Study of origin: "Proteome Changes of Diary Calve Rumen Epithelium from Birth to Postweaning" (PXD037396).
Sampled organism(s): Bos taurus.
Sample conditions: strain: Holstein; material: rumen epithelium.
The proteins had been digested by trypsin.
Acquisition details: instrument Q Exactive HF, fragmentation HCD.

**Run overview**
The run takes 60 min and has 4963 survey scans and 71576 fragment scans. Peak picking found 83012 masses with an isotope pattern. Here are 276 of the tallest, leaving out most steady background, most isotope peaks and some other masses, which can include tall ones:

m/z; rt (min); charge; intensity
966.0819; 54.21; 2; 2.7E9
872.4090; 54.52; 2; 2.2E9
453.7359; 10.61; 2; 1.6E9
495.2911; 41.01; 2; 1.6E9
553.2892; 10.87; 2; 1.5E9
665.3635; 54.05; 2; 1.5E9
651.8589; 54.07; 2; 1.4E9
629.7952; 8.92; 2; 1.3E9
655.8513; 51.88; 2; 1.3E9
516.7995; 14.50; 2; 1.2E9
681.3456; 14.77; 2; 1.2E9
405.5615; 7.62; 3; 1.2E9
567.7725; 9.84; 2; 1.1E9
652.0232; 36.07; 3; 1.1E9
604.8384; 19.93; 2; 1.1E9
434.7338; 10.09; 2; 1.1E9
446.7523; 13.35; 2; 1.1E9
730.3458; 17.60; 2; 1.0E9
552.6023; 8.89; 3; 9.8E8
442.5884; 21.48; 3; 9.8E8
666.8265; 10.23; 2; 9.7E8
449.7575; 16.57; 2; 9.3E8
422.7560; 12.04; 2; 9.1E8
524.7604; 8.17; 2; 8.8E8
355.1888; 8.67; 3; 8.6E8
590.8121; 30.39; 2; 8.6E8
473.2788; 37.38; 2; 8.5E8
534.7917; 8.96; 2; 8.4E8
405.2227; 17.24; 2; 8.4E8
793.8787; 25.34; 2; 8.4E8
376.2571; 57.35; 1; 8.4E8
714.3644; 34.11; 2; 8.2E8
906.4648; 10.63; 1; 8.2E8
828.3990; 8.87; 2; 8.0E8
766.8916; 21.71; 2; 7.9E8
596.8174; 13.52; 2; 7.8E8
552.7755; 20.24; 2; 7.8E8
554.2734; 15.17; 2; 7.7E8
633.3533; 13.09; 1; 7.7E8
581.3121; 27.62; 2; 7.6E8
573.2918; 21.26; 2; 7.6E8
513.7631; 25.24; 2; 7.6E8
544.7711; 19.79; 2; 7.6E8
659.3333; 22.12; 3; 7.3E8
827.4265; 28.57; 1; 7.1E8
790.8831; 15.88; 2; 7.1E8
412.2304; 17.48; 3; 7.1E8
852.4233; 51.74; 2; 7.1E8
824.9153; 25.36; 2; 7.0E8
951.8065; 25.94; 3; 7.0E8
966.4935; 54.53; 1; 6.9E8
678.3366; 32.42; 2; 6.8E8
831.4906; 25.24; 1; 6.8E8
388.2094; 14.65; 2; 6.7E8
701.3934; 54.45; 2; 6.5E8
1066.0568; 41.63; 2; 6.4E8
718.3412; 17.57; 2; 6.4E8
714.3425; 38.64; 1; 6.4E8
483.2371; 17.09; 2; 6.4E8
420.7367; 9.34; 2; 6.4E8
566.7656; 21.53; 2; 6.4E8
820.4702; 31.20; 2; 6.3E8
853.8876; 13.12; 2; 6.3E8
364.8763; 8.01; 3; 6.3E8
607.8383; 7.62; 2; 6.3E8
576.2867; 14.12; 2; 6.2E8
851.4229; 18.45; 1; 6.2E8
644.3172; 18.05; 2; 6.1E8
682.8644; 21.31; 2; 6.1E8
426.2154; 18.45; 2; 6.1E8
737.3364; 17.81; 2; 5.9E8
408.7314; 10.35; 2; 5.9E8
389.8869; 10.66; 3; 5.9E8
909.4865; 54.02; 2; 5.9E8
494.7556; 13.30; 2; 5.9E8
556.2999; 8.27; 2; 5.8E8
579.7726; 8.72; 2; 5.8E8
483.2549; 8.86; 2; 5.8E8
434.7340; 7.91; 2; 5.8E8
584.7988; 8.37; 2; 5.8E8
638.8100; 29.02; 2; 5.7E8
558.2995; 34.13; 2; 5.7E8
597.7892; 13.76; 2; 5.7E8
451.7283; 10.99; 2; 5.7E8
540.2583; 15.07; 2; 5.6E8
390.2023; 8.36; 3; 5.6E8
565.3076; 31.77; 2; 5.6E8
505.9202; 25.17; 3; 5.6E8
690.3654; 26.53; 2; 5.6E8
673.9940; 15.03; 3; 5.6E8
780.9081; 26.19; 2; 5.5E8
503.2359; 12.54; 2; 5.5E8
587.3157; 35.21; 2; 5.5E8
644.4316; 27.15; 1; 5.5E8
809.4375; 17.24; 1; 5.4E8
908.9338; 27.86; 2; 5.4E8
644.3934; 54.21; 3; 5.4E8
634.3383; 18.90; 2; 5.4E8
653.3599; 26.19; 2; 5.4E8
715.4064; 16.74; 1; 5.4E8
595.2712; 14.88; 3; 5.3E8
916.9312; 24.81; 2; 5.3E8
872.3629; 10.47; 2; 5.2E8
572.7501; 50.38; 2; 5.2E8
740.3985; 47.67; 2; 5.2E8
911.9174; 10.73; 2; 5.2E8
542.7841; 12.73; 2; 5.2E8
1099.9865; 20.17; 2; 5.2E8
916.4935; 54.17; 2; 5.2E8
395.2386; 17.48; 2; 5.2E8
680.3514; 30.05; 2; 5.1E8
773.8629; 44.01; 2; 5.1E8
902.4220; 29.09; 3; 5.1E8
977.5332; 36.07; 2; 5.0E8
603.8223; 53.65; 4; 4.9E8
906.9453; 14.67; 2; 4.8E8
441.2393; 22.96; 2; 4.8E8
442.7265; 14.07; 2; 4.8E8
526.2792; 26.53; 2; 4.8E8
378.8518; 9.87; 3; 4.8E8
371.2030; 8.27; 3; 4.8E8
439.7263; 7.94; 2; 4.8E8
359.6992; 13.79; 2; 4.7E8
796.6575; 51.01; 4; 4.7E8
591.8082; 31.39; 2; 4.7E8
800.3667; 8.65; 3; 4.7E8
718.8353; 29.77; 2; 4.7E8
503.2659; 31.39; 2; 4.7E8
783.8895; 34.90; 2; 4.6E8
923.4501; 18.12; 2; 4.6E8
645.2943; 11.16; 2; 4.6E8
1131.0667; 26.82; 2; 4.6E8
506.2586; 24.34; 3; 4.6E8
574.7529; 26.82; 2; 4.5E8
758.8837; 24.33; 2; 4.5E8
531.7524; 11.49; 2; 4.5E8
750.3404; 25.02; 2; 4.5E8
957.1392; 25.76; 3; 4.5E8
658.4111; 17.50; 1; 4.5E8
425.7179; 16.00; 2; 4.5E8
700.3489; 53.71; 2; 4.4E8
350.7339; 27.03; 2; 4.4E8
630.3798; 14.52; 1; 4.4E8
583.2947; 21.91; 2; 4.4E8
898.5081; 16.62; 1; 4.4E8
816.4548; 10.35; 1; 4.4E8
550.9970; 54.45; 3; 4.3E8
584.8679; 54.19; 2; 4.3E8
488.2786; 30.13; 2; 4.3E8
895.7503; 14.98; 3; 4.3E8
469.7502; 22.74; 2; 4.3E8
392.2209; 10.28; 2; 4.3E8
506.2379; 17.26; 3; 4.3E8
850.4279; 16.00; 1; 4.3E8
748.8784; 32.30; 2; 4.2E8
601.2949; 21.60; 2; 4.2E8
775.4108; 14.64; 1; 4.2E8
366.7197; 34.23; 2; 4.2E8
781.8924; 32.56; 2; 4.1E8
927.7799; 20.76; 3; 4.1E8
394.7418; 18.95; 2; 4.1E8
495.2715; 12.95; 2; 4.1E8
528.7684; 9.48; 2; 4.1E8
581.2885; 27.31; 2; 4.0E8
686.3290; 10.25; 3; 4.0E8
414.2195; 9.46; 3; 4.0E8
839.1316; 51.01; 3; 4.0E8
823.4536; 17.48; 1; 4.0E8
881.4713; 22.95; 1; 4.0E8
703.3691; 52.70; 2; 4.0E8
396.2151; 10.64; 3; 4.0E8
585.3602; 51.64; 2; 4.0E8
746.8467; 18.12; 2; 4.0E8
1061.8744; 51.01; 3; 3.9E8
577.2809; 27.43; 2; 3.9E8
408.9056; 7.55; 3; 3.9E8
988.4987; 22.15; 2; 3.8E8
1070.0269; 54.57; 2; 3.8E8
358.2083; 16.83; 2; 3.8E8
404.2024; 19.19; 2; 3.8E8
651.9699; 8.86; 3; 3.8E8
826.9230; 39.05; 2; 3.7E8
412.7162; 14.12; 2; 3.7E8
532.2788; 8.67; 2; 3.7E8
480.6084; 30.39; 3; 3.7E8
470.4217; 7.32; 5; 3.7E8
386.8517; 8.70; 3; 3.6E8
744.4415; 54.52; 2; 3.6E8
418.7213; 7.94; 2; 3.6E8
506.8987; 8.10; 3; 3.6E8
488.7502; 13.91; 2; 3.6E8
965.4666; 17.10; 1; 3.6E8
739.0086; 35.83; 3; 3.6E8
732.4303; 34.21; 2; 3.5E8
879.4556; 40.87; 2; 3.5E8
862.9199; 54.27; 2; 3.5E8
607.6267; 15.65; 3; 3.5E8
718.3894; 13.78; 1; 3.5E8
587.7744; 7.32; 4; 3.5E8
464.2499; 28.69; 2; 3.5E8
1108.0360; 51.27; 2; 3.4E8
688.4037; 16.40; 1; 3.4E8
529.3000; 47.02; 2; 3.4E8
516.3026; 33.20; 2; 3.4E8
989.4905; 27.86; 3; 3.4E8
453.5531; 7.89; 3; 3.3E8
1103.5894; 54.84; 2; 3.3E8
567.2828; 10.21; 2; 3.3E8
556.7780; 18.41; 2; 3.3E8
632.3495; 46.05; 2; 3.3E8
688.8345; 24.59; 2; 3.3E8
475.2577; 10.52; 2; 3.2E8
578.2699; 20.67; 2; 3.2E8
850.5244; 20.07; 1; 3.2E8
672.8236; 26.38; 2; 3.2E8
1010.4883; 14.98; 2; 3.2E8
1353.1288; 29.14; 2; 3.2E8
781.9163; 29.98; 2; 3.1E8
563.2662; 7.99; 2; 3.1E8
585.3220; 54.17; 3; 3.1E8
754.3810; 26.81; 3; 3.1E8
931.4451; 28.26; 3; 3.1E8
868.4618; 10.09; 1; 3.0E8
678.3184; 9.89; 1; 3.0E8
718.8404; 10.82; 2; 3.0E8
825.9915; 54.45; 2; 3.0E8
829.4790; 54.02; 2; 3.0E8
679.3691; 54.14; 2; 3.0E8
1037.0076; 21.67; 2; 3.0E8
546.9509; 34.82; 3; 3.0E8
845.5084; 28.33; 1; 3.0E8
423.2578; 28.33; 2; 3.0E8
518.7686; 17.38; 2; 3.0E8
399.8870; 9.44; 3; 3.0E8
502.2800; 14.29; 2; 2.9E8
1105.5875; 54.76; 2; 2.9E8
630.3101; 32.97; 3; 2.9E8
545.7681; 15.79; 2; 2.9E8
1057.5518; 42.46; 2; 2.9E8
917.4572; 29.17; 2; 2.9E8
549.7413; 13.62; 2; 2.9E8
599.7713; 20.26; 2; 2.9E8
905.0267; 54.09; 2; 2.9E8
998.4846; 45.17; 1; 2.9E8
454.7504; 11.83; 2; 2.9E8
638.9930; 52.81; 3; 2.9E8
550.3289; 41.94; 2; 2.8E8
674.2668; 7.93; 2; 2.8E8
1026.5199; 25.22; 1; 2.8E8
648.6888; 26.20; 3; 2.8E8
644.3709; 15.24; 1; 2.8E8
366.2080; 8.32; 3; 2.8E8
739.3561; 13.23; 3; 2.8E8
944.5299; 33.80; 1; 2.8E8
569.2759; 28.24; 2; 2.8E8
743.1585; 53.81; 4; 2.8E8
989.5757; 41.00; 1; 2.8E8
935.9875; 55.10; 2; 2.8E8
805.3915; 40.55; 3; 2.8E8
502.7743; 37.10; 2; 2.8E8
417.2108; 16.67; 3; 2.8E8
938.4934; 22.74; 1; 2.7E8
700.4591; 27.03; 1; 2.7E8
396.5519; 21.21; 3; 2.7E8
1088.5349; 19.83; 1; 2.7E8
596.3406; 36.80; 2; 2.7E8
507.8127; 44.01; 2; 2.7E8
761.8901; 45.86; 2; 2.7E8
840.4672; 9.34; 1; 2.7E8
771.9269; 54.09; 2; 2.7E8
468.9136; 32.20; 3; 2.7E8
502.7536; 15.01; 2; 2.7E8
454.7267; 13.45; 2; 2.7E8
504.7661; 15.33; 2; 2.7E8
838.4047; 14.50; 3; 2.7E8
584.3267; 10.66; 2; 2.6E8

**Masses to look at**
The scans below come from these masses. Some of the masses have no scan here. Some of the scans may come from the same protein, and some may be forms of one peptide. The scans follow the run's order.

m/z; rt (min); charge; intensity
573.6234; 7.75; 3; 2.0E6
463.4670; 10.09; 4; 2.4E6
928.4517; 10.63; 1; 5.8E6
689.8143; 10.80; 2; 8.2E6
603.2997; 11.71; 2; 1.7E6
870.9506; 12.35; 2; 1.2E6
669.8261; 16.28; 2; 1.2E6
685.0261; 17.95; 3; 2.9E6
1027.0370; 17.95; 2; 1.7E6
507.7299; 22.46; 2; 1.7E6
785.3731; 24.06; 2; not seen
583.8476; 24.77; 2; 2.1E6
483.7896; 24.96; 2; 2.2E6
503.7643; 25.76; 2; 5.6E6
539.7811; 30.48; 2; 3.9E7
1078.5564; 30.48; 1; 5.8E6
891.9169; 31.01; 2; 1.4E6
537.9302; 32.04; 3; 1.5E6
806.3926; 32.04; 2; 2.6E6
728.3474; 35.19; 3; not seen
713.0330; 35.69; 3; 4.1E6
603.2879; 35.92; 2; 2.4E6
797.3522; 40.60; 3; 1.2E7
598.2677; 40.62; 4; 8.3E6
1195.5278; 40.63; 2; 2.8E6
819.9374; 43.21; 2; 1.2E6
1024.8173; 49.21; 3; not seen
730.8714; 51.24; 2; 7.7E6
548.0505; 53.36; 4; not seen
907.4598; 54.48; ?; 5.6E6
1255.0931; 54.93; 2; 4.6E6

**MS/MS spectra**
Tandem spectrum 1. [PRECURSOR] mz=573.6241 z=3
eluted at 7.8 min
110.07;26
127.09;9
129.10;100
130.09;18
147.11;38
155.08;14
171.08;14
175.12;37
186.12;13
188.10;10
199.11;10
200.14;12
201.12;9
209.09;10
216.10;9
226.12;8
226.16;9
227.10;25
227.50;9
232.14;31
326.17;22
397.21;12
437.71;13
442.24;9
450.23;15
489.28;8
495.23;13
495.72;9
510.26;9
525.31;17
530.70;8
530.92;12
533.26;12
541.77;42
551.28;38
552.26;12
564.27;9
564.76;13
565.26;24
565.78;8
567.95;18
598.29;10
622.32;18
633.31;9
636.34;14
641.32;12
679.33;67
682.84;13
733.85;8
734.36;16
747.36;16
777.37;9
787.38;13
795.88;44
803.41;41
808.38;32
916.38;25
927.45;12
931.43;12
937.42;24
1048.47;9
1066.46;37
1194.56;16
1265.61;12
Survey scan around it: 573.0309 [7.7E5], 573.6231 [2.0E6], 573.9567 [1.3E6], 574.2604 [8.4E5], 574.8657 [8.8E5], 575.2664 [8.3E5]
Peaks accounted for:
- y1, 175.12
- y4, 450.23
- y5, 551.28
- y6, 622.32
- y7, 679.33
- y8, 808.38
- y9, 937.42
- y10, 1066.46
- y11, 1194.56
- y12, 1265.61
- y12(2+), 633.31
- y13(2+), 682.84
- y14(2+), 747.36
- y15(2+), 795.88
- b2, 226.16
- b5, 525.31
- y5-18, 533.26
- y10-18, 1048.47
- y15-17(2+), 787.38
- parent-17(3+), 567.95
- internal-PEV, 326.17
- internal-PEVA, 397.21
Best hit: KPEVAKEEEGATSSTR - 99%

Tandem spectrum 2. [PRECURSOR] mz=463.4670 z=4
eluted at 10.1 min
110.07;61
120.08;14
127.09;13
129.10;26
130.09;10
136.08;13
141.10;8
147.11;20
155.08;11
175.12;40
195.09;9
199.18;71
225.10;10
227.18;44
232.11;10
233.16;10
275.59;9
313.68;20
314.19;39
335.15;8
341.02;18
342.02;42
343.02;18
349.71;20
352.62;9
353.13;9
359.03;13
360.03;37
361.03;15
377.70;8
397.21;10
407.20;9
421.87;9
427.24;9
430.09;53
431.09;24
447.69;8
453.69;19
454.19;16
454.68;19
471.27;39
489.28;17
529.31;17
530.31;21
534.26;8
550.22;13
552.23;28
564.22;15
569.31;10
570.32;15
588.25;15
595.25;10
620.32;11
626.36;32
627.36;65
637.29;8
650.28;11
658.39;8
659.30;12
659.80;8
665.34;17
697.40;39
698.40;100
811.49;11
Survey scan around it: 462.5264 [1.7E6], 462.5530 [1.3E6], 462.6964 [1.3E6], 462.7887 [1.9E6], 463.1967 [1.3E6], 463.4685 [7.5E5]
Peaks accounted for:
- y1, 147.11
- y3, 397.21
- y4, 534.26
- y10(3+), 421.87
- b5, 588.25
- b9(2+), 552.23
- b11(2+), 659.30
- y1-18, 129.10
- y1-17, 130.09
- a2, 232.11
- Imm-H, 110.07
- Imm-Y, 136.08
Best hit: C[+57.0215]VGRDDREDITHSYK - 90%

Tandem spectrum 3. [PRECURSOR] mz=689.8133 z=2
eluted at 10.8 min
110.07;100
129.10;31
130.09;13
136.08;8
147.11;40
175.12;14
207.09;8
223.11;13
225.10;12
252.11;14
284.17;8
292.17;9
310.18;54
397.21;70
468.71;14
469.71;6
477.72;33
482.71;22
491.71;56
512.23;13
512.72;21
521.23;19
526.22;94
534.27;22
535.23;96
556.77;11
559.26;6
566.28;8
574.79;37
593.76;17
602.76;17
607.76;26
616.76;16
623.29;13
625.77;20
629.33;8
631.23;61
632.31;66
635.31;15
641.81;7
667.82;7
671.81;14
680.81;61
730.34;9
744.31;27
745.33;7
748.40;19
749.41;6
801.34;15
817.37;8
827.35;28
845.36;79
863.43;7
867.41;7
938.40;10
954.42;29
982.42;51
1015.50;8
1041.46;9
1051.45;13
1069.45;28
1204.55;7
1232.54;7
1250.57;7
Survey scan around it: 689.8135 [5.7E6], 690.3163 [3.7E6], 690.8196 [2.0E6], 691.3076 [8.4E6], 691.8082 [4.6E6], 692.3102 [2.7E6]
Relative to scan 2, the neutral mass is about 472.23 Da lighter. Shared peaks include that scan's y1, y3 and y4.
Peaks accounted for:
- y1, 147.11
- y2, 310.18
- y3, 397.21
- y4, 534.27
- y5, 635.31
- y6, 748.40
- y7, 863.43
- y9(2+), 574.79
- y10(2+), 632.31
- b5, 631.23
- b6, 744.31
- b7, 845.36
- b8, 982.42
- b8(2+), 491.71
- b9, 1069.45
- b9(2+), 535.23
- b10(2+), 616.76
- y1-18, 129.10
- y1-17, 130.09
- y2-18, 292.17
- y9-17(2+), 566.28
- y10-18(2+), 623.29
- b7-18, 827.35
- b8-18(2+), 482.71
- b9-18, 1051.45
- b9-18(2+), 526.22
- b10-18(2+), 607.76
- a7, 817.37
- a8, 954.42
- a9, 1041.46
- parent-18(2+), 680.81
- internal-HS-18, 207.09
- internal-HS, 225.10
- Imm-H, 110.07
- Imm-Y, 136.08
Best hit: DDREDITHSYK - 99%

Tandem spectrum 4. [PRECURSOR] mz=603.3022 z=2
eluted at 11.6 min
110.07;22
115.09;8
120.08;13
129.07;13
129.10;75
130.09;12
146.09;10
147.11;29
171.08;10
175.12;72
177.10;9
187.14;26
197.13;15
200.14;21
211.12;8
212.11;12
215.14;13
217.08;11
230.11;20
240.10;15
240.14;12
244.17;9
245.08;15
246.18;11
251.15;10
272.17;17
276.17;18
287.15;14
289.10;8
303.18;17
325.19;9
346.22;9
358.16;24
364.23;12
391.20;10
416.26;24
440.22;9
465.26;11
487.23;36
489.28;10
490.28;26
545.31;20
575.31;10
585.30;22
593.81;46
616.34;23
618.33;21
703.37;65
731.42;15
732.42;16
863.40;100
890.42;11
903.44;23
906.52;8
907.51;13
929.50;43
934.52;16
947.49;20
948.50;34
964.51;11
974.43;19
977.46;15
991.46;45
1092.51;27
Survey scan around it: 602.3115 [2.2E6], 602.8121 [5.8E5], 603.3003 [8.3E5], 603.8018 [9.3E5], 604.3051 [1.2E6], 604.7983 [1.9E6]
Peaks accounted for:
- y1, 175.12
- y2, 303.18
- y3, 416.26
- y4, 545.31
- y5, 616.34
- y6, 703.37
- y7, 863.40
- y8, 991.46
- y9, 1092.51
- b2, 215.14
- b8, 903.44
- y8-17, 974.43
- y8-18(2+), 487.23
- b2-18, 197.13
- b3-18, 325.19
- a2, 187.14
Best hit: ITQC[+57.0215]SAEIQR - 99%

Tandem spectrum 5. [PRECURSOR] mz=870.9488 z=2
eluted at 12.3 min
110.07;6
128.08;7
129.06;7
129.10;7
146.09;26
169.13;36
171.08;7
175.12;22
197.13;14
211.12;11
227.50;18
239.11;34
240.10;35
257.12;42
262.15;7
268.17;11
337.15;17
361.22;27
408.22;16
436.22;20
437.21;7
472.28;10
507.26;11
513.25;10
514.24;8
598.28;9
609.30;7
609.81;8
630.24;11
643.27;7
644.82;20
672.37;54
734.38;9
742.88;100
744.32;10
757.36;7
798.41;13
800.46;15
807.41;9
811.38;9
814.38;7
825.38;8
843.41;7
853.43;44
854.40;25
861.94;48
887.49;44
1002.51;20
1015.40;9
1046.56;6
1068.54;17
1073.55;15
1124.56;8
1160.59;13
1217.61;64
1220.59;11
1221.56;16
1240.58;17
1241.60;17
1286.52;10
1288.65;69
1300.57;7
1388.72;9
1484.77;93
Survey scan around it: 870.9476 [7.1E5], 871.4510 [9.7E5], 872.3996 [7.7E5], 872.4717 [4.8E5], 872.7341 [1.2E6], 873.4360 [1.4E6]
Peaks accounted for:
- y1, 175.12
- y2, 262.15
- y3, 361.22
- y6, 672.37
- y7, 800.46
- y8, 887.49
- y9, 1002.51
- y10, 1073.55
- y11, 1160.59
- y12, 1217.61
- y12(2+), 609.30
- y13, 1288.65
- y13(2+), 644.82
- y15, 1484.77
- y15(2+), 742.88
- b2, 257.12
- b9, 854.40
- y15-17(2+), 734.38
- y16-17(2+), 798.41
- b2-18, 239.11
- b2-17, 240.10
- b3-17, 337.15
- b4-17, 436.22
- b5-17, 507.26
- parent-18(2+), 861.94
- internal-AG, 129.06
- internal-PV-28, 169.13
- internal-PV, 197.13
- internal-PVA, 268.17
- y12(2+)+i, 609.81
Best hit: QQPVAGSADSKPVDVSR - 99%

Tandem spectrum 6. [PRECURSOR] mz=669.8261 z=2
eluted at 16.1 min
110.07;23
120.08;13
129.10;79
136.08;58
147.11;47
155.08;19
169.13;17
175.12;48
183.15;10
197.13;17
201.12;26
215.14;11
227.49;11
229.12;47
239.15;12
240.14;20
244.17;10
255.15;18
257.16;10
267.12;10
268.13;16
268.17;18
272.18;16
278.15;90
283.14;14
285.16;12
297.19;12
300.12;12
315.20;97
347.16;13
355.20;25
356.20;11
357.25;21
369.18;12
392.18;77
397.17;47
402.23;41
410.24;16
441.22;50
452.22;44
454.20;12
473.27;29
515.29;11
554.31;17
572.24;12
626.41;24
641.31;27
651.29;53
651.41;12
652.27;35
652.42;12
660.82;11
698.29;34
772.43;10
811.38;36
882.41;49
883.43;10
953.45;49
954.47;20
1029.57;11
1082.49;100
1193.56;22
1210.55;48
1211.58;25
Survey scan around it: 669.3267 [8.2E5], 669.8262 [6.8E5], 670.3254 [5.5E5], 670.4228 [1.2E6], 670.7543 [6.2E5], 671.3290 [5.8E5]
Peaks accounted for:
- y1, 175.12
- y3, 452.22
- y5, 698.29
- y6, 811.38
- y7, 882.41
- y8, 953.45
- y9, 1082.49
- y10, 1210.55
- b2, 257.16
- b2-18, 239.15
- b2-17, 240.14
- b3-17, 369.18
- parent-18(2+), 660.82
- Imm-Y, 136.08
Best hit: KQEAAIMDYNR - 99%

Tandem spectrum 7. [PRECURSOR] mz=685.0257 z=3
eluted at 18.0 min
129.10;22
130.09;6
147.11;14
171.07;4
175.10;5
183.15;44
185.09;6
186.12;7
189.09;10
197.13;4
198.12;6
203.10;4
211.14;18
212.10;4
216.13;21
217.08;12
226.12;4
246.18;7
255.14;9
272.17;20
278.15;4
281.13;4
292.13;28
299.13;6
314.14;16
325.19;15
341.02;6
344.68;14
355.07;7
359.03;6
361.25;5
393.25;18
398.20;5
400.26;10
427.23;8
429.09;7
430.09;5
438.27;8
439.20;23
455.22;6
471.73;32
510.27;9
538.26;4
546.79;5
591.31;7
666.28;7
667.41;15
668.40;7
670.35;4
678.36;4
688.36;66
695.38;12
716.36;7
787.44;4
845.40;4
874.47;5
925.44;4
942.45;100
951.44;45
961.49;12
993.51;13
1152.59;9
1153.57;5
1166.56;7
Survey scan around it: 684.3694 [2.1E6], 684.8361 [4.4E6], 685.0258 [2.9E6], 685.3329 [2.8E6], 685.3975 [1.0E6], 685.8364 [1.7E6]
Peaks accounted for:
- y1, 147.11
- y7, 591.31
- y8, 688.36
- y8(2+), 344.68
- y9, 787.44
- y10, 874.47
- y11, 961.49
- b2, 186.12
- b7, 695.38
- b10, 993.51
- b11(2+), 546.79
- y1-18, 129.10
- y1-17, 130.09
- y2-18, 216.13
- y8-18, 670.35
- b7-17, 678.36
- internal-PGG, 212.10
- internal-PSN-18, 281.13
- internal-PSN, 299.13
- internal-NVPS, 398.20
- internal-PGGSGV, 455.22
- internal-PQANV, 510.27
Best hit: GKPQANVPSNVSSVPGGSGVSK - 90%
Likely also present: SEPIPESNDGPVK [z=2] - b2 217.08, y2 246.18, b3 314.14, y4 400.26, y7 716.36, y8 845.40, y9 942.45, y11 1152.59

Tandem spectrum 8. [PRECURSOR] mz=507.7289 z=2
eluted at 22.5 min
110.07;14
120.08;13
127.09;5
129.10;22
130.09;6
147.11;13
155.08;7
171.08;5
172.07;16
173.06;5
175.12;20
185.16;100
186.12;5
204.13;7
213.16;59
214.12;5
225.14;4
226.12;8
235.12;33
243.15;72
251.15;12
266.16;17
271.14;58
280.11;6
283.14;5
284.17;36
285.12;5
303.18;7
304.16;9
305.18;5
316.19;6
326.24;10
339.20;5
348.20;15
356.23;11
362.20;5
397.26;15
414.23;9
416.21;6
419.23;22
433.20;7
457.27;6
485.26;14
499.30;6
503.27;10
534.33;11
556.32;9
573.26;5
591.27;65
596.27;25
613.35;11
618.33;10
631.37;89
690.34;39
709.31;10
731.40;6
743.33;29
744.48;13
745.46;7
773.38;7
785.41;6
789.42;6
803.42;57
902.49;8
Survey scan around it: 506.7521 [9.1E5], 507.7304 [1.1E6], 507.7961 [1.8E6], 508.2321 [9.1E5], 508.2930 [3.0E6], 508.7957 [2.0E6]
Peaks accounted for:
- y1, 175.12
- y2, 304.16
- y3, 433.20
- y4, 596.27
- y5, 743.33
- b2, 173.06
- Imm-F, 120.08
Best hit: GDVFYEER - 90%

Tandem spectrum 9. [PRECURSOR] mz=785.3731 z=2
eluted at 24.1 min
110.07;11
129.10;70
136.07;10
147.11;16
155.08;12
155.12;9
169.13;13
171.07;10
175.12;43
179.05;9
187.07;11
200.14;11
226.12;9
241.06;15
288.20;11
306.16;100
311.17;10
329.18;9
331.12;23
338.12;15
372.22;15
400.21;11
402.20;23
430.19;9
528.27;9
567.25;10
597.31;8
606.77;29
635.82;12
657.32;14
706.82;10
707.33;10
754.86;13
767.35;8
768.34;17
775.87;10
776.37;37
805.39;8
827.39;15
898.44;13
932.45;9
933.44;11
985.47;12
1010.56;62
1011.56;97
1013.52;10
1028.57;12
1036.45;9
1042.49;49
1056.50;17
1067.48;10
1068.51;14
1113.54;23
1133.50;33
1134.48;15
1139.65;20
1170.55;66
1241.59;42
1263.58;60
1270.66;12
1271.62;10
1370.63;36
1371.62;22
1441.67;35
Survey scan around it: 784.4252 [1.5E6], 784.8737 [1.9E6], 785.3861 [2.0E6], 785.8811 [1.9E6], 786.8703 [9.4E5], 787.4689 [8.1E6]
Peaks accounted for:
- y1, 175.12
- y2, 306.16
- y9(2+), 606.77
- b10, 1263.58
- parent-18(2+), 775.87
- Imm-Y, 136.07
- parent-18(2+)+i, 776.37
Best hit: LKDYEDLRDDMR selected as M+1 - 55%; else anything else - 45%

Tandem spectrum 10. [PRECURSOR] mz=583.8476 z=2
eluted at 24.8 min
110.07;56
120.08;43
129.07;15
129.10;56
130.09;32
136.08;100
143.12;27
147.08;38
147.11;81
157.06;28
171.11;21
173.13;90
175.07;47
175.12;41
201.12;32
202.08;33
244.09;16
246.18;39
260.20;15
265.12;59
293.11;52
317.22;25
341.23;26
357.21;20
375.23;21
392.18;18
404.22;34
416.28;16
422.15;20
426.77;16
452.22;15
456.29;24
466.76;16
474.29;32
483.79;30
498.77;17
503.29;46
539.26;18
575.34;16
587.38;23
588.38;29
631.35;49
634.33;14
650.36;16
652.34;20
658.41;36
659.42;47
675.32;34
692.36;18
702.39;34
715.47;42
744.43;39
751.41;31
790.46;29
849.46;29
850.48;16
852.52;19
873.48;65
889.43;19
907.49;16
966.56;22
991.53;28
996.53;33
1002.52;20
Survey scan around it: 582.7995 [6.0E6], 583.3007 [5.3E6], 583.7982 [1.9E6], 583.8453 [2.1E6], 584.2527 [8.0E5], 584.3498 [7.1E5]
Peaks accounted for:
- y1, 147.11
- y2, 260.20
- y3, 317.22
- y4, 416.28
- y7, 715.47
- y8, 852.52
- y8(2+), 426.77
- y9, 966.56
- y9(2+), 483.79
- b2, 201.12
- b4, 452.22
- b5, 539.26
- b6, 652.34
- b7, 751.41
- b8, 850.48
- b9, 907.49
- y1-18, 129.10
- y1-17, 130.09
- b6-18, 634.33
- a2, 173.13
- parent-17(2+), 575.34
- Imm-H, 110.07
Best hit: SINHSLVVGLK - 99%

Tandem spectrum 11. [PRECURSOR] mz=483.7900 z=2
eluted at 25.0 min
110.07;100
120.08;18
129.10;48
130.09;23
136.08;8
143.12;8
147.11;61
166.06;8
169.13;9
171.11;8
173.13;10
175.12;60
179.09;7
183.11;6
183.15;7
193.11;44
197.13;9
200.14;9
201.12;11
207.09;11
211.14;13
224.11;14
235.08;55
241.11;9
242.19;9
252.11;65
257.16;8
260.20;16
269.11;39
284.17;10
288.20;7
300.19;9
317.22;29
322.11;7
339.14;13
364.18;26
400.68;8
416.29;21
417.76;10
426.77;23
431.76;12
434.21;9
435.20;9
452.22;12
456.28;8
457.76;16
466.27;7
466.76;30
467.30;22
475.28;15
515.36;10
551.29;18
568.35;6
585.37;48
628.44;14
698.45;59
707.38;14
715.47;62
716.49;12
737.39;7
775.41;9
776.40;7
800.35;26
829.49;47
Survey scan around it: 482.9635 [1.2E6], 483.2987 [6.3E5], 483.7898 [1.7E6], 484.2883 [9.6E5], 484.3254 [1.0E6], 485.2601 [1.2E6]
Relative to scan 10, the neutral mass is about 200.12 Da lighter. The peaks in common include that scan's y1, y2, y3, y4, y7 and y8(2+). Shifted by that mass: scan 10's b4 to 252.11 (b2 here), b5 to 339.14 (b3 here), b6 to 452.22 (b4 here), b7 to 551.29 (b5 here), b9 to 707.38 (b7 here).
Peaks accounted for:
- y1, 147.11
- y2, 260.20
- y3, 317.22
- y4, 416.29
- y5, 515.36
- y6, 628.44
- y7, 715.47
- y8(2+), 426.77
- b2, 252.11
- b3, 339.14
- b4, 452.22
- b5, 551.29
- b7, 707.38
- y1-18, 129.10
- y1-17, 130.09
- y2-18, 242.19
- y3-17, 300.19
- y8-18(2+), 417.76
- b2-17, 235.08
- b3-17, 322.11
- b4-18, 434.21
- b4-17, 435.20
- a2, 224.11
- parent-17(2+), 475.28
- internal-GL-28, 143.12
- internal-GL, 171.11
- internal-SL-28, 173.13
- internal-SL-18, 183.11
- internal-SL, 201.12
- Imm-H, 110.07
Best hit: NHSLVVGLK - 99%

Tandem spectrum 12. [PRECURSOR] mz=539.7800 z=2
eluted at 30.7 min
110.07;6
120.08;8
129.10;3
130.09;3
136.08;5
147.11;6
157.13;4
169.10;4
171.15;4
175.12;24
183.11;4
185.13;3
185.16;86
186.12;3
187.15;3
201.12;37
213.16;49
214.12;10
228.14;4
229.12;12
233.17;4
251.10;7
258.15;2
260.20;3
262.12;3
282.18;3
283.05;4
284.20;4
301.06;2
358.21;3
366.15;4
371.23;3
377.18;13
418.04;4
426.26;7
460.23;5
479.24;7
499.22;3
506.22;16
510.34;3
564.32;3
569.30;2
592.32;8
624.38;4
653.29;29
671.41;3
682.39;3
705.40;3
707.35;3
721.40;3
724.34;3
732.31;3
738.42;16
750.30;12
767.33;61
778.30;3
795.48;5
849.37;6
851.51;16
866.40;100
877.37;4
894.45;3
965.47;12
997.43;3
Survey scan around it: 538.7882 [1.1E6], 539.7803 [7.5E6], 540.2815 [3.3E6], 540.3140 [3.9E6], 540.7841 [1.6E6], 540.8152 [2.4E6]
Peaks accounted for:
- y1, 175.12
- y3, 377.18
- y4, 506.22
- y5, 653.29
- y6, 767.33
- y7, 866.40
- y8, 965.47
- b2, 213.16
- y6-17, 750.30
- y7-17, 849.37
- a2, 185.16
- internal-VN-28, 186.12
- internal-VN, 214.12
- internal-NF, 262.12
- Imm-F, 120.08
Best hit: LVVNFESDR - 99%
Likely also present: DLLNNHILK [z=2] - y1 147.11, b2 229.12, y4 510.34, y5 624.38, b6 707.35, y6 738.42, y7 851.51

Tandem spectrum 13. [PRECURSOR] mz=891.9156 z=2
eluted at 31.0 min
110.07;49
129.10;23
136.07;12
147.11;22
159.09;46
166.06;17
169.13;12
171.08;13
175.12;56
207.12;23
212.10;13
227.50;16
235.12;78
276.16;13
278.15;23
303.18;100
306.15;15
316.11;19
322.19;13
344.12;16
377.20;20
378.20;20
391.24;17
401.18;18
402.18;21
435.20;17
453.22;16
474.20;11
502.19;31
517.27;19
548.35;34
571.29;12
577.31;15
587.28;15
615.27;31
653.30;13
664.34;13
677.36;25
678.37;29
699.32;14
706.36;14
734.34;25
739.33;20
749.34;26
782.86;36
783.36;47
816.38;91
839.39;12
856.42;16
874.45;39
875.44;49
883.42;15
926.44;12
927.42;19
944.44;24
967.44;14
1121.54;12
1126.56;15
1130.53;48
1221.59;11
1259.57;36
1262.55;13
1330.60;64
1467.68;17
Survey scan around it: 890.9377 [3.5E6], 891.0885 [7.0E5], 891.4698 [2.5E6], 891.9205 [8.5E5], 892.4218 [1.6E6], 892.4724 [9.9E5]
Peaks accounted for:
- y1, 175.12
- y2, 303.18
- y4, 517.27
- y7, 816.38
- y8, 944.44
- y9, 1130.53
- y10, 1259.57
- y11, 1330.60
- y12(2+), 734.34
- y13(2+), 782.86
- b4, 453.22
- b6, 653.30
- b7, 839.39
- b8, 967.44
- y3-17, 401.18
- y5-17, 615.27
- y8-18, 926.44
- y8-17, 927.42
- internal-PH-28, 207.12
- internal-PH, 235.12
- internal-PHA, 306.15
- internal-PHAE, 435.20
- internal-PHAEWQ, 749.34
- Imm-H, 110.07
- Imm-W, 159.09
- y13(2+)+i, 783.36
Best hit: AFPHAEWQPSDVDQR - 99%

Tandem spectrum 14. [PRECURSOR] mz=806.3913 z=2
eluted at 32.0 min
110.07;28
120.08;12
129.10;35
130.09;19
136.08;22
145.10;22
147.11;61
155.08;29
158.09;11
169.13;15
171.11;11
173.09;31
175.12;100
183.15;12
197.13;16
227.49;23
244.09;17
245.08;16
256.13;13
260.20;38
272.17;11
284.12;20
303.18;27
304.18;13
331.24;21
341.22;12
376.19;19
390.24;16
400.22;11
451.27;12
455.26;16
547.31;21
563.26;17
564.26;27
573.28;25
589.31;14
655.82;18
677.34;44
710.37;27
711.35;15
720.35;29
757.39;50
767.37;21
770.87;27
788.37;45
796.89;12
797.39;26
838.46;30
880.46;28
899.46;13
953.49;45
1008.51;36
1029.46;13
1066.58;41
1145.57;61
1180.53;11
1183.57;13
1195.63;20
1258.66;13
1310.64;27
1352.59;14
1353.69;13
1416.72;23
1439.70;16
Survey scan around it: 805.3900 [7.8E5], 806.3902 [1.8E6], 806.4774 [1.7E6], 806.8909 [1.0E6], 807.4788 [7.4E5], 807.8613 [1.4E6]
Peaks accounted for:
- y1, 147.11
- y2, 260.20
- y3, 331.24
- y5, 547.31
- y6, 710.37
- y7, 838.46
- y8, 953.49
- y9, 1066.58
- y10, 1195.63
- y11, 1310.64
- y11(2+), 655.82
- y12, 1439.70
- y12(2+), 720.35
- y13(2+), 770.87
- b2, 173.09
- b12, 1352.59
- y1-18, 129.10
- y1-17, 130.09
- y10-18(2+), 589.31
- y12-18(2+), 711.35
- b2-18, 155.08
- b3-18, 284.12
- a2, 145.10
- parent-18(2+), 797.39
- internal-ED, 245.08
- Imm-Y, 136.08
Best hit: ATEDELDKYSEALK - 99%
Likely also present: VPSAIHQLYLDSNR [z=2] - y1 175.12, b2 197.13, y3 376.19, y6 767.37, y7 880.46, y8 1008.51, y9 1145.57, y10 1258.66, y12 1416.72

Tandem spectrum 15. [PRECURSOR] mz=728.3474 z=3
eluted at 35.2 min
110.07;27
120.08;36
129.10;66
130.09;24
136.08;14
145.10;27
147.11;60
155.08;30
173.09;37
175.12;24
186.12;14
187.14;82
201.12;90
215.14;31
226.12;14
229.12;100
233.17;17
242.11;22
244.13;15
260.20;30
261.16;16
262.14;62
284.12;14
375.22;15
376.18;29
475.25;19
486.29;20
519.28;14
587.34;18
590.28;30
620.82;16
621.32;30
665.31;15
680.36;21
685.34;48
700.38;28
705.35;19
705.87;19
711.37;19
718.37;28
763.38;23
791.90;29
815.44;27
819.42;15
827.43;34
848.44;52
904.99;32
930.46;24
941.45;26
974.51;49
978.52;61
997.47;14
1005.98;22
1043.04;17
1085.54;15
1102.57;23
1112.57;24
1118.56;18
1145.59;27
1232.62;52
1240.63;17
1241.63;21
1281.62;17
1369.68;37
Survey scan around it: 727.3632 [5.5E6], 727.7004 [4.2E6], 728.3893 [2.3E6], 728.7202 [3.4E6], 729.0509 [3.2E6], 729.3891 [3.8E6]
Relative to scan 14, the neutral mass is about 571.25 Da heavier. The peaks in common include that scan's b2 and y1. Moved by the same mass, divided by the ion's charge: that scan's y5 to 1118.56 (y10 here), y6 to 1281.62 (y11 here), y11(2+) to 941.45 (y16(2+) here), y12(2+) to 1005.98 (y17(2+) here).
Peaks accounted for:
- y1, 147.11
- y4, 475.25
- y5, 590.28
- y6, 718.37
- y10, 1118.56
- y11, 1281.62
- y14(2+), 819.42
- y16(2+), 941.45
- y17(2+), 1005.98
- b2, 173.09
- y1-18, 129.10
- y1-17, 130.09
- y17-17(2+), 997.47
- b2-18, 155.08
- b3-18, 284.12
- a2, 145.10
- Imm-Y, 136.08
Best hit: ATEDELDKYSEALKDAQEK - 99%
Likely also present: GPSLQGDLAVSGDIK [z=2] - b3 242.11, y2 260.20, y3 375.22, y5 519.28, y10 974.51, y11 1102.57

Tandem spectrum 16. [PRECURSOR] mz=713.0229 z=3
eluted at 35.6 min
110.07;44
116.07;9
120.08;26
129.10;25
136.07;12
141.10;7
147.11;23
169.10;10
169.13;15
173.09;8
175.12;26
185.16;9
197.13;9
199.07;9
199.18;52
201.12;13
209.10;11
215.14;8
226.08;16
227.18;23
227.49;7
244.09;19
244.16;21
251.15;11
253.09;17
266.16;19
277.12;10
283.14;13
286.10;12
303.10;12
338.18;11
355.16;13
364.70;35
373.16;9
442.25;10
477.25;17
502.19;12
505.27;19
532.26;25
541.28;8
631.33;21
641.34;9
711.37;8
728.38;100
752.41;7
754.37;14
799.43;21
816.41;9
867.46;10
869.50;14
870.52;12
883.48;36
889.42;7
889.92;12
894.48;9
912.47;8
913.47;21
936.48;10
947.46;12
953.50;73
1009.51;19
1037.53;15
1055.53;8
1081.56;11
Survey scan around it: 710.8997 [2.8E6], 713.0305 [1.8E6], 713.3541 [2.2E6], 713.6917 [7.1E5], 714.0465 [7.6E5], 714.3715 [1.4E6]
Peaks accounted for:
- y1, 175.12
- y2, 338.18
- y4, 532.26
- y5, 631.33
- y6, 728.38
- y6(2+), 364.70
- y7, 799.43
- y8, 913.47
- y10, 1081.56
- y10(2+), 541.28
- b7, 754.37
- b8, 867.46
- b10, 1055.53
- y6-17, 711.37
- b3-18, 286.10
- b9-18, 936.48
- b10-18, 1037.53
- internal-PAN, 283.14
- Imm-H, 110.07
- Imm-Y, 136.07
Best hit: DSTLSLHLSTPANAPVGHYR selected as M+1 - 90%

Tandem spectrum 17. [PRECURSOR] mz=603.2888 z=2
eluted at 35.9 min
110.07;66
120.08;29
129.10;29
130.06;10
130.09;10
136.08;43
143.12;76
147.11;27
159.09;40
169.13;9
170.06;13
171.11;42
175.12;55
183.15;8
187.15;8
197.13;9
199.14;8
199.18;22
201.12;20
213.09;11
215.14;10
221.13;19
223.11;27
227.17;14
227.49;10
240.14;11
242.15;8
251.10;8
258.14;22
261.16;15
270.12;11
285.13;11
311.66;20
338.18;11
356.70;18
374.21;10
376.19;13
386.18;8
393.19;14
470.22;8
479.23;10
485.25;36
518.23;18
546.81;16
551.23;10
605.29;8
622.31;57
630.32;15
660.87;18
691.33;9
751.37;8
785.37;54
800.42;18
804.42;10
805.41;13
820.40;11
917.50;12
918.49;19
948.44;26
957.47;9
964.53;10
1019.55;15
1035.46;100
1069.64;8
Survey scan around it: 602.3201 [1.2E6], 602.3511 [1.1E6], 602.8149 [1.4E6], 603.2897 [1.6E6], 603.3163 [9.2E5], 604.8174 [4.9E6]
Peaks accounted for:
- y1, 175.12
- y2, 338.18
- y3, 485.25
- y4, 622.31
- y4(2+), 311.66
- y5, 785.37
- y5(2+), 393.19
- y6, 948.44
- y7, 1035.46
- y7(2+), 518.23
- b2, 171.11
- b3, 258.14
- b3-18, 240.14
- a2, 143.12
- internal-HF, 285.13
- internal-SYYH, 551.23
- Imm-H, 110.07
- Imm-F, 120.08
- Imm-Y, 136.08
Best hit: AVSYYHFYR - 99%

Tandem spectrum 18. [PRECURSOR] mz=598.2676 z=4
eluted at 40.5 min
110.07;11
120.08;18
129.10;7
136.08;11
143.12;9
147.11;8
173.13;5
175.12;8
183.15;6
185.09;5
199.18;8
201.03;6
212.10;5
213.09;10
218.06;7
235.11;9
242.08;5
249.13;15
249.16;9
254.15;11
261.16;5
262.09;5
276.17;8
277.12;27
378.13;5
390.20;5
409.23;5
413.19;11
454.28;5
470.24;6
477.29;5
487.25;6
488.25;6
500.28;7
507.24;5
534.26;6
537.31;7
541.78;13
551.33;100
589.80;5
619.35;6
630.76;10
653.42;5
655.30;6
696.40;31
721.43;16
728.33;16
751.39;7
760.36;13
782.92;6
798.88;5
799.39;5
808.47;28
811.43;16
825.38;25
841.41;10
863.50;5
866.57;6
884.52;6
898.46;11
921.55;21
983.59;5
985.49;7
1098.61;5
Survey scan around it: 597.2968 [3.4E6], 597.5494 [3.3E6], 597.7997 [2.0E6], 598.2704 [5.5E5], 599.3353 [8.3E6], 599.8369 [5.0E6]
Peaks accounted for:
- y1, 175.12
- y4, 470.24
- y6, 728.33
- y7, 825.38
- y7(2+), 413.19
- y9(2+), 507.24
- b2, 218.06
- Imm-H, 110.07
- Imm-F, 120.08
Best hit: GC[+57.0215]DFDVFAHITNSTPEEHTGR - 90%

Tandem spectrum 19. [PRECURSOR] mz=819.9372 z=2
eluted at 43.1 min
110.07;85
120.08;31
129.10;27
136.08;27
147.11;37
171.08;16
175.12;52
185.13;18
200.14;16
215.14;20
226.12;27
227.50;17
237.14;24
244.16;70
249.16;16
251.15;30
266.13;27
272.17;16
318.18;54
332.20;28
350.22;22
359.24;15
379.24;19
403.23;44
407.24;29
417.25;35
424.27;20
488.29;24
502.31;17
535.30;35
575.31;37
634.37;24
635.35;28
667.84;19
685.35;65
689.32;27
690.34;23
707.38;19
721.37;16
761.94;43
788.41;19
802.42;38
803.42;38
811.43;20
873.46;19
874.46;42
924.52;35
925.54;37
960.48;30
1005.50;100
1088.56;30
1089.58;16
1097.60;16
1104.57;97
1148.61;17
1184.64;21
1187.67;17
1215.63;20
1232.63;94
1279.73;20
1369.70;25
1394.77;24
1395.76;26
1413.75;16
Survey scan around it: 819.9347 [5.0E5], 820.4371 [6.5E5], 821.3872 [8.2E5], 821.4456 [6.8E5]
Peaks accounted for:
- y1, 175.12
- y3, 359.24
- y4, 488.29
- y5, 575.31
- y6, 690.34
- y7, 803.42
- y8, 874.46
- y9, 1005.50
- y10, 1104.57
- y11, 1232.63
- y12, 1369.70
- y12(2+), 685.35
- b4, 407.24
- b5, 535.30
- b6, 634.37
- a2, 129.10
- a4, 379.24
- parent-17(2+), 811.43
- internal-AL, 185.13
- internal-LH, 251.15
- internal-HQ, 266.13
- internal-VLH, 350.22
- Imm-H, 110.07
Best hit: GVLHQVMALDSEALR - 99%

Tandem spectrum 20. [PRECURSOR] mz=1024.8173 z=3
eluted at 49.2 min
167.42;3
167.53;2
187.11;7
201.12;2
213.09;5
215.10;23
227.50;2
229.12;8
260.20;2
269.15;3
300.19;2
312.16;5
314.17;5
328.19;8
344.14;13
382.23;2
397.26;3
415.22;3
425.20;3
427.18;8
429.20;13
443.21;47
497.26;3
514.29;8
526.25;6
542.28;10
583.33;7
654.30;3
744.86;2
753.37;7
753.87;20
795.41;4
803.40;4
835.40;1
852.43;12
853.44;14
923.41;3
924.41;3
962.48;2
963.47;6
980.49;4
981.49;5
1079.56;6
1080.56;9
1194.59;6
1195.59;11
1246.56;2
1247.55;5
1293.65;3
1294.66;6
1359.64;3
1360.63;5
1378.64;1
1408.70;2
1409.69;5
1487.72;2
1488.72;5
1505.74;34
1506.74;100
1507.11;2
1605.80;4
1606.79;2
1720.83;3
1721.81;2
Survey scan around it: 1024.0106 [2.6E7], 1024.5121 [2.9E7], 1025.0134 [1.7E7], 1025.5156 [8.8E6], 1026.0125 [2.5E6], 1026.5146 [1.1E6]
Peaks accounted for: no assignments
Best hit: unassigned

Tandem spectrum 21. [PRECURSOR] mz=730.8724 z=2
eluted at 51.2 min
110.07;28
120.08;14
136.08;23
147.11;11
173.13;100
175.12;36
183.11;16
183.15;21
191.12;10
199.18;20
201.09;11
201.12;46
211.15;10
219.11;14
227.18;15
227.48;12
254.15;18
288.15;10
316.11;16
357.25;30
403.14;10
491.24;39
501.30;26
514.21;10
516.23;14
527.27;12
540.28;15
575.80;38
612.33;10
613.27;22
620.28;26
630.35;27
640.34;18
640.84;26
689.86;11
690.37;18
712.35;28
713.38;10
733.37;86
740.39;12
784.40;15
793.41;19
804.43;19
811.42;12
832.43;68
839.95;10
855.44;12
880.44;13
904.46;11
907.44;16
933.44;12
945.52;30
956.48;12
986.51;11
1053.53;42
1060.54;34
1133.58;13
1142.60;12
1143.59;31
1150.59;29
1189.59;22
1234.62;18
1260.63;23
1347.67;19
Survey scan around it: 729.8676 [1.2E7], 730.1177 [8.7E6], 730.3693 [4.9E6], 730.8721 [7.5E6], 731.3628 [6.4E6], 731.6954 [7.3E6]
Peaks accounted for:
- y1, 175.12
- y5, 491.24
- y6, 620.28
- y7, 733.37
- y8, 832.43
- y9, 945.52
- y10, 1060.54
- y11, 1189.59
- y12, 1260.63
- y13, 1347.67
- b2, 201.12
- b5, 516.23
- b2-18, 183.11
- b3-18, 254.15
- a2, 173.13
- internal-AE, 201.09
- internal-AED, 316.11
- internal-SAED, 403.14
Best hit: LSAEDLVLEGAGMR - 99%

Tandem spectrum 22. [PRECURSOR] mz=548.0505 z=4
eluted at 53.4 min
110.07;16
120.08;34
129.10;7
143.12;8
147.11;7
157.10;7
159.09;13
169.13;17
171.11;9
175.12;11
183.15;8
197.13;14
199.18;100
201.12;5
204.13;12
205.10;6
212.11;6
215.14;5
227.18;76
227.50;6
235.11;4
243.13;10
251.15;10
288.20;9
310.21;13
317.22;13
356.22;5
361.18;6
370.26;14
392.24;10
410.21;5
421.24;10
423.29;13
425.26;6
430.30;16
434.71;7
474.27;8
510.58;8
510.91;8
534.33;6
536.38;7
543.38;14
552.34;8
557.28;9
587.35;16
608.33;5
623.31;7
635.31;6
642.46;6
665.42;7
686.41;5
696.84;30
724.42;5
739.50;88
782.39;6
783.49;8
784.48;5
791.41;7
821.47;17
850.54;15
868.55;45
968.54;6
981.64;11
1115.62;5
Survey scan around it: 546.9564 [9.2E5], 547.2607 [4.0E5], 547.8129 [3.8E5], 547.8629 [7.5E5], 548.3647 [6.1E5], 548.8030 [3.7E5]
Peaks accounted for:
- y1, 175.12
- y2, 288.20
- y3, 425.26
- y5, 724.42
- y6, 821.47
- y7, 968.54
- y13(2+), 791.41
- b2, 171.11
- a2, 143.12
- Imm-H, 110.07
- Imm-F, 120.08
- Imm-W, 159.09
Best hit: LGLGGPIGSGHQFFPWIHIR - 90%
Likely also present: LLEPVLLLGK [z=2] - y1 147.11, y2 204.13, b2 227.18, y3 317.22, b3 356.22, y4 430.30, y5 543.38, b5 552.34, y6 642.46, b6 665.42, y7 739.50, y8 868.55

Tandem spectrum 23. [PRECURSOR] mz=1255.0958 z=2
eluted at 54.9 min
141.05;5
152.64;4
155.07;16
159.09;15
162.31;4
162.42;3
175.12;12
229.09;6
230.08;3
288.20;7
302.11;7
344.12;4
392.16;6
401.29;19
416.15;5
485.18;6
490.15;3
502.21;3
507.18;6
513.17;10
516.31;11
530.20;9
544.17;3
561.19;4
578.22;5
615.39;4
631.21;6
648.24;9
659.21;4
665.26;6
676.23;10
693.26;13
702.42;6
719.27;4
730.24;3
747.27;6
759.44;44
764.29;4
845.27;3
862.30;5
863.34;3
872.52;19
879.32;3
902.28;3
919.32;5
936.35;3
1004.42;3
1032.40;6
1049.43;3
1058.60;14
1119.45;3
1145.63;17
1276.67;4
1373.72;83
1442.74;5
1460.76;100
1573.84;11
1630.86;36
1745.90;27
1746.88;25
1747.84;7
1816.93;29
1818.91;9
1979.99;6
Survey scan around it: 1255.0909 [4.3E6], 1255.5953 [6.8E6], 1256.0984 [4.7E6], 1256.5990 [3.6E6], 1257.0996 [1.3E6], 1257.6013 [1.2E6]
Peaks accounted for:
- y1, 175.12
- y2, 288.20
- y3, 401.29
- y4, 516.31
- y5, 615.39
- y6, 702.42
- y7, 759.44
- y8, 872.52
- y9, 1058.60
- y10, 1145.63
- y11, 1276.67
- y12, 1373.72
- y13, 1460.76
- y14, 1573.84
- y15, 1630.86
- y16, 1745.90
- y17, 1816.93
- y18, 1979.99
- b2, 302.11
- b3, 416.15
- b4, 530.20
- b5, 693.26
- b6, 764.29
- b7, 879.32
- b8, 936.35
- b9, 1049.43
- y13-18, 1442.74
- b4-17, 513.17
- b5-17, 676.23
- b6-17, 747.27
- b7-17, 862.30
- b8-17, 919.32
- b9-17, 1032.40
- a4, 502.21
- a5, 665.26
- internal-NN, 229.09
- internal-DN, 230.08
- internal-DNN, 344.12
- internal-NNY, 392.16
- internal-DNNY, 507.18
- Imm-W, 159.09
Best hit: WDNNYADGISPMSWIGSVDILR - 99%

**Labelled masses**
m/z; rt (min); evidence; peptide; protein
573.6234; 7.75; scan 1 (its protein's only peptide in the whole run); KPEVAKEEEGATSSTR; SURF6 (rests on one peptide)
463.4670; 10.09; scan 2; C[+57.0215]VGRDDREDITHSYK; TGM2
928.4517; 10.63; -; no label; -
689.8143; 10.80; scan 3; DDREDITHSYK; TGM2
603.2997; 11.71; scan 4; ITQC[+57.0215]SAEIQR; STX7
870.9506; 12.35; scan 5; QQPVAGSADSKPVDVSR; AIMP1
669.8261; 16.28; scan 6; KQEAAIMDYNR; LAMC1
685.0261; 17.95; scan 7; GKPQANVPSNVSSVPGGSGVSK; BCNT2
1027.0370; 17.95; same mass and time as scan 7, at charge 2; GKPQANVPSNVSSVPGGSGVSK; BCNT2
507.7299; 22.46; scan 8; GDVFYEER; HEBP1
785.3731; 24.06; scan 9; LKDYEDLRDDMR selected as M+1 (uncertain); LAMC1, if the peptide is right
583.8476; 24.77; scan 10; SINHSLVVGLK; TGM2
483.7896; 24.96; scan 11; NHSLVVGLK; TGM2
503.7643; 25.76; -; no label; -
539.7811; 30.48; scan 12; LVVNFESDR; TGM2
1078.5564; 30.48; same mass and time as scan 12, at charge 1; LVVNFESDR; TGM2
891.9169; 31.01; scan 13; AFPHAEWQPSDVDQR; METTL26
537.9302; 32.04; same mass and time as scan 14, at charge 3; ATEDELDKYSEALK; TPM1
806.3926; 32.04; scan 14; ATEDELDKYSEALK; TPM1
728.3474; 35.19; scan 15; ATEDELDKYSEALKDAQEK; TPM1
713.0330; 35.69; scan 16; DSTLSLHLSTPANAPVGHYR selected as M+1; TGM2
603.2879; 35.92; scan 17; AVSYYHFYR; SULT1A1
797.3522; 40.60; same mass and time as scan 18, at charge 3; GC[+57.0215]DFDVFAHITNSTPEEHTGR; TGM2
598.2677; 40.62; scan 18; GC[+57.0215]DFDVFAHITNSTPEEHTGR; TGM2
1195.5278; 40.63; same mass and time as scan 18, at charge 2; GC[+57.0215]DFDVFAHITNSTPEEHTGR; TGM2
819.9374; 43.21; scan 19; GVLHQVMALDSEALR; DNAJC11
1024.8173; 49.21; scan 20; no label; -
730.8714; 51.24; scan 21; LSAEDLVLEGAGMR; LAMC1
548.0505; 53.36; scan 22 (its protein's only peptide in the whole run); LGLGGPIGSGHQFFPWIHIR; SDR39U1 (rests on one peptide)
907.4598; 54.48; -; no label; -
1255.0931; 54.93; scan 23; WDNNYADGISPMSWIGSVDILR; TGM2

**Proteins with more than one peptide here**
- Scans 2, 3, 10, 11, 12, 16, 18 and 23: 8 peptides of Protein-glutamine gamma-glutamyltransferase 2 (TGM2, P51176). These scans cover residues 97-116, 241-262, 415-425, 430-444, 486-506 and 664-672 of its 687 residues.
- Scans 6 and 21: 2 peptides of Laminin subunit gamma-1 (LAMC1, F1MD77). These scans cover residues 589-602 and 1566-1576 of its 1608 residues. Scan 9 may belong here too.
- Scans 14 and 15: 2 peptides of Tropomyosin alpha-1 chain (TPM1, Q5KR49). These scans cover residues 52-70 of its 284 residues.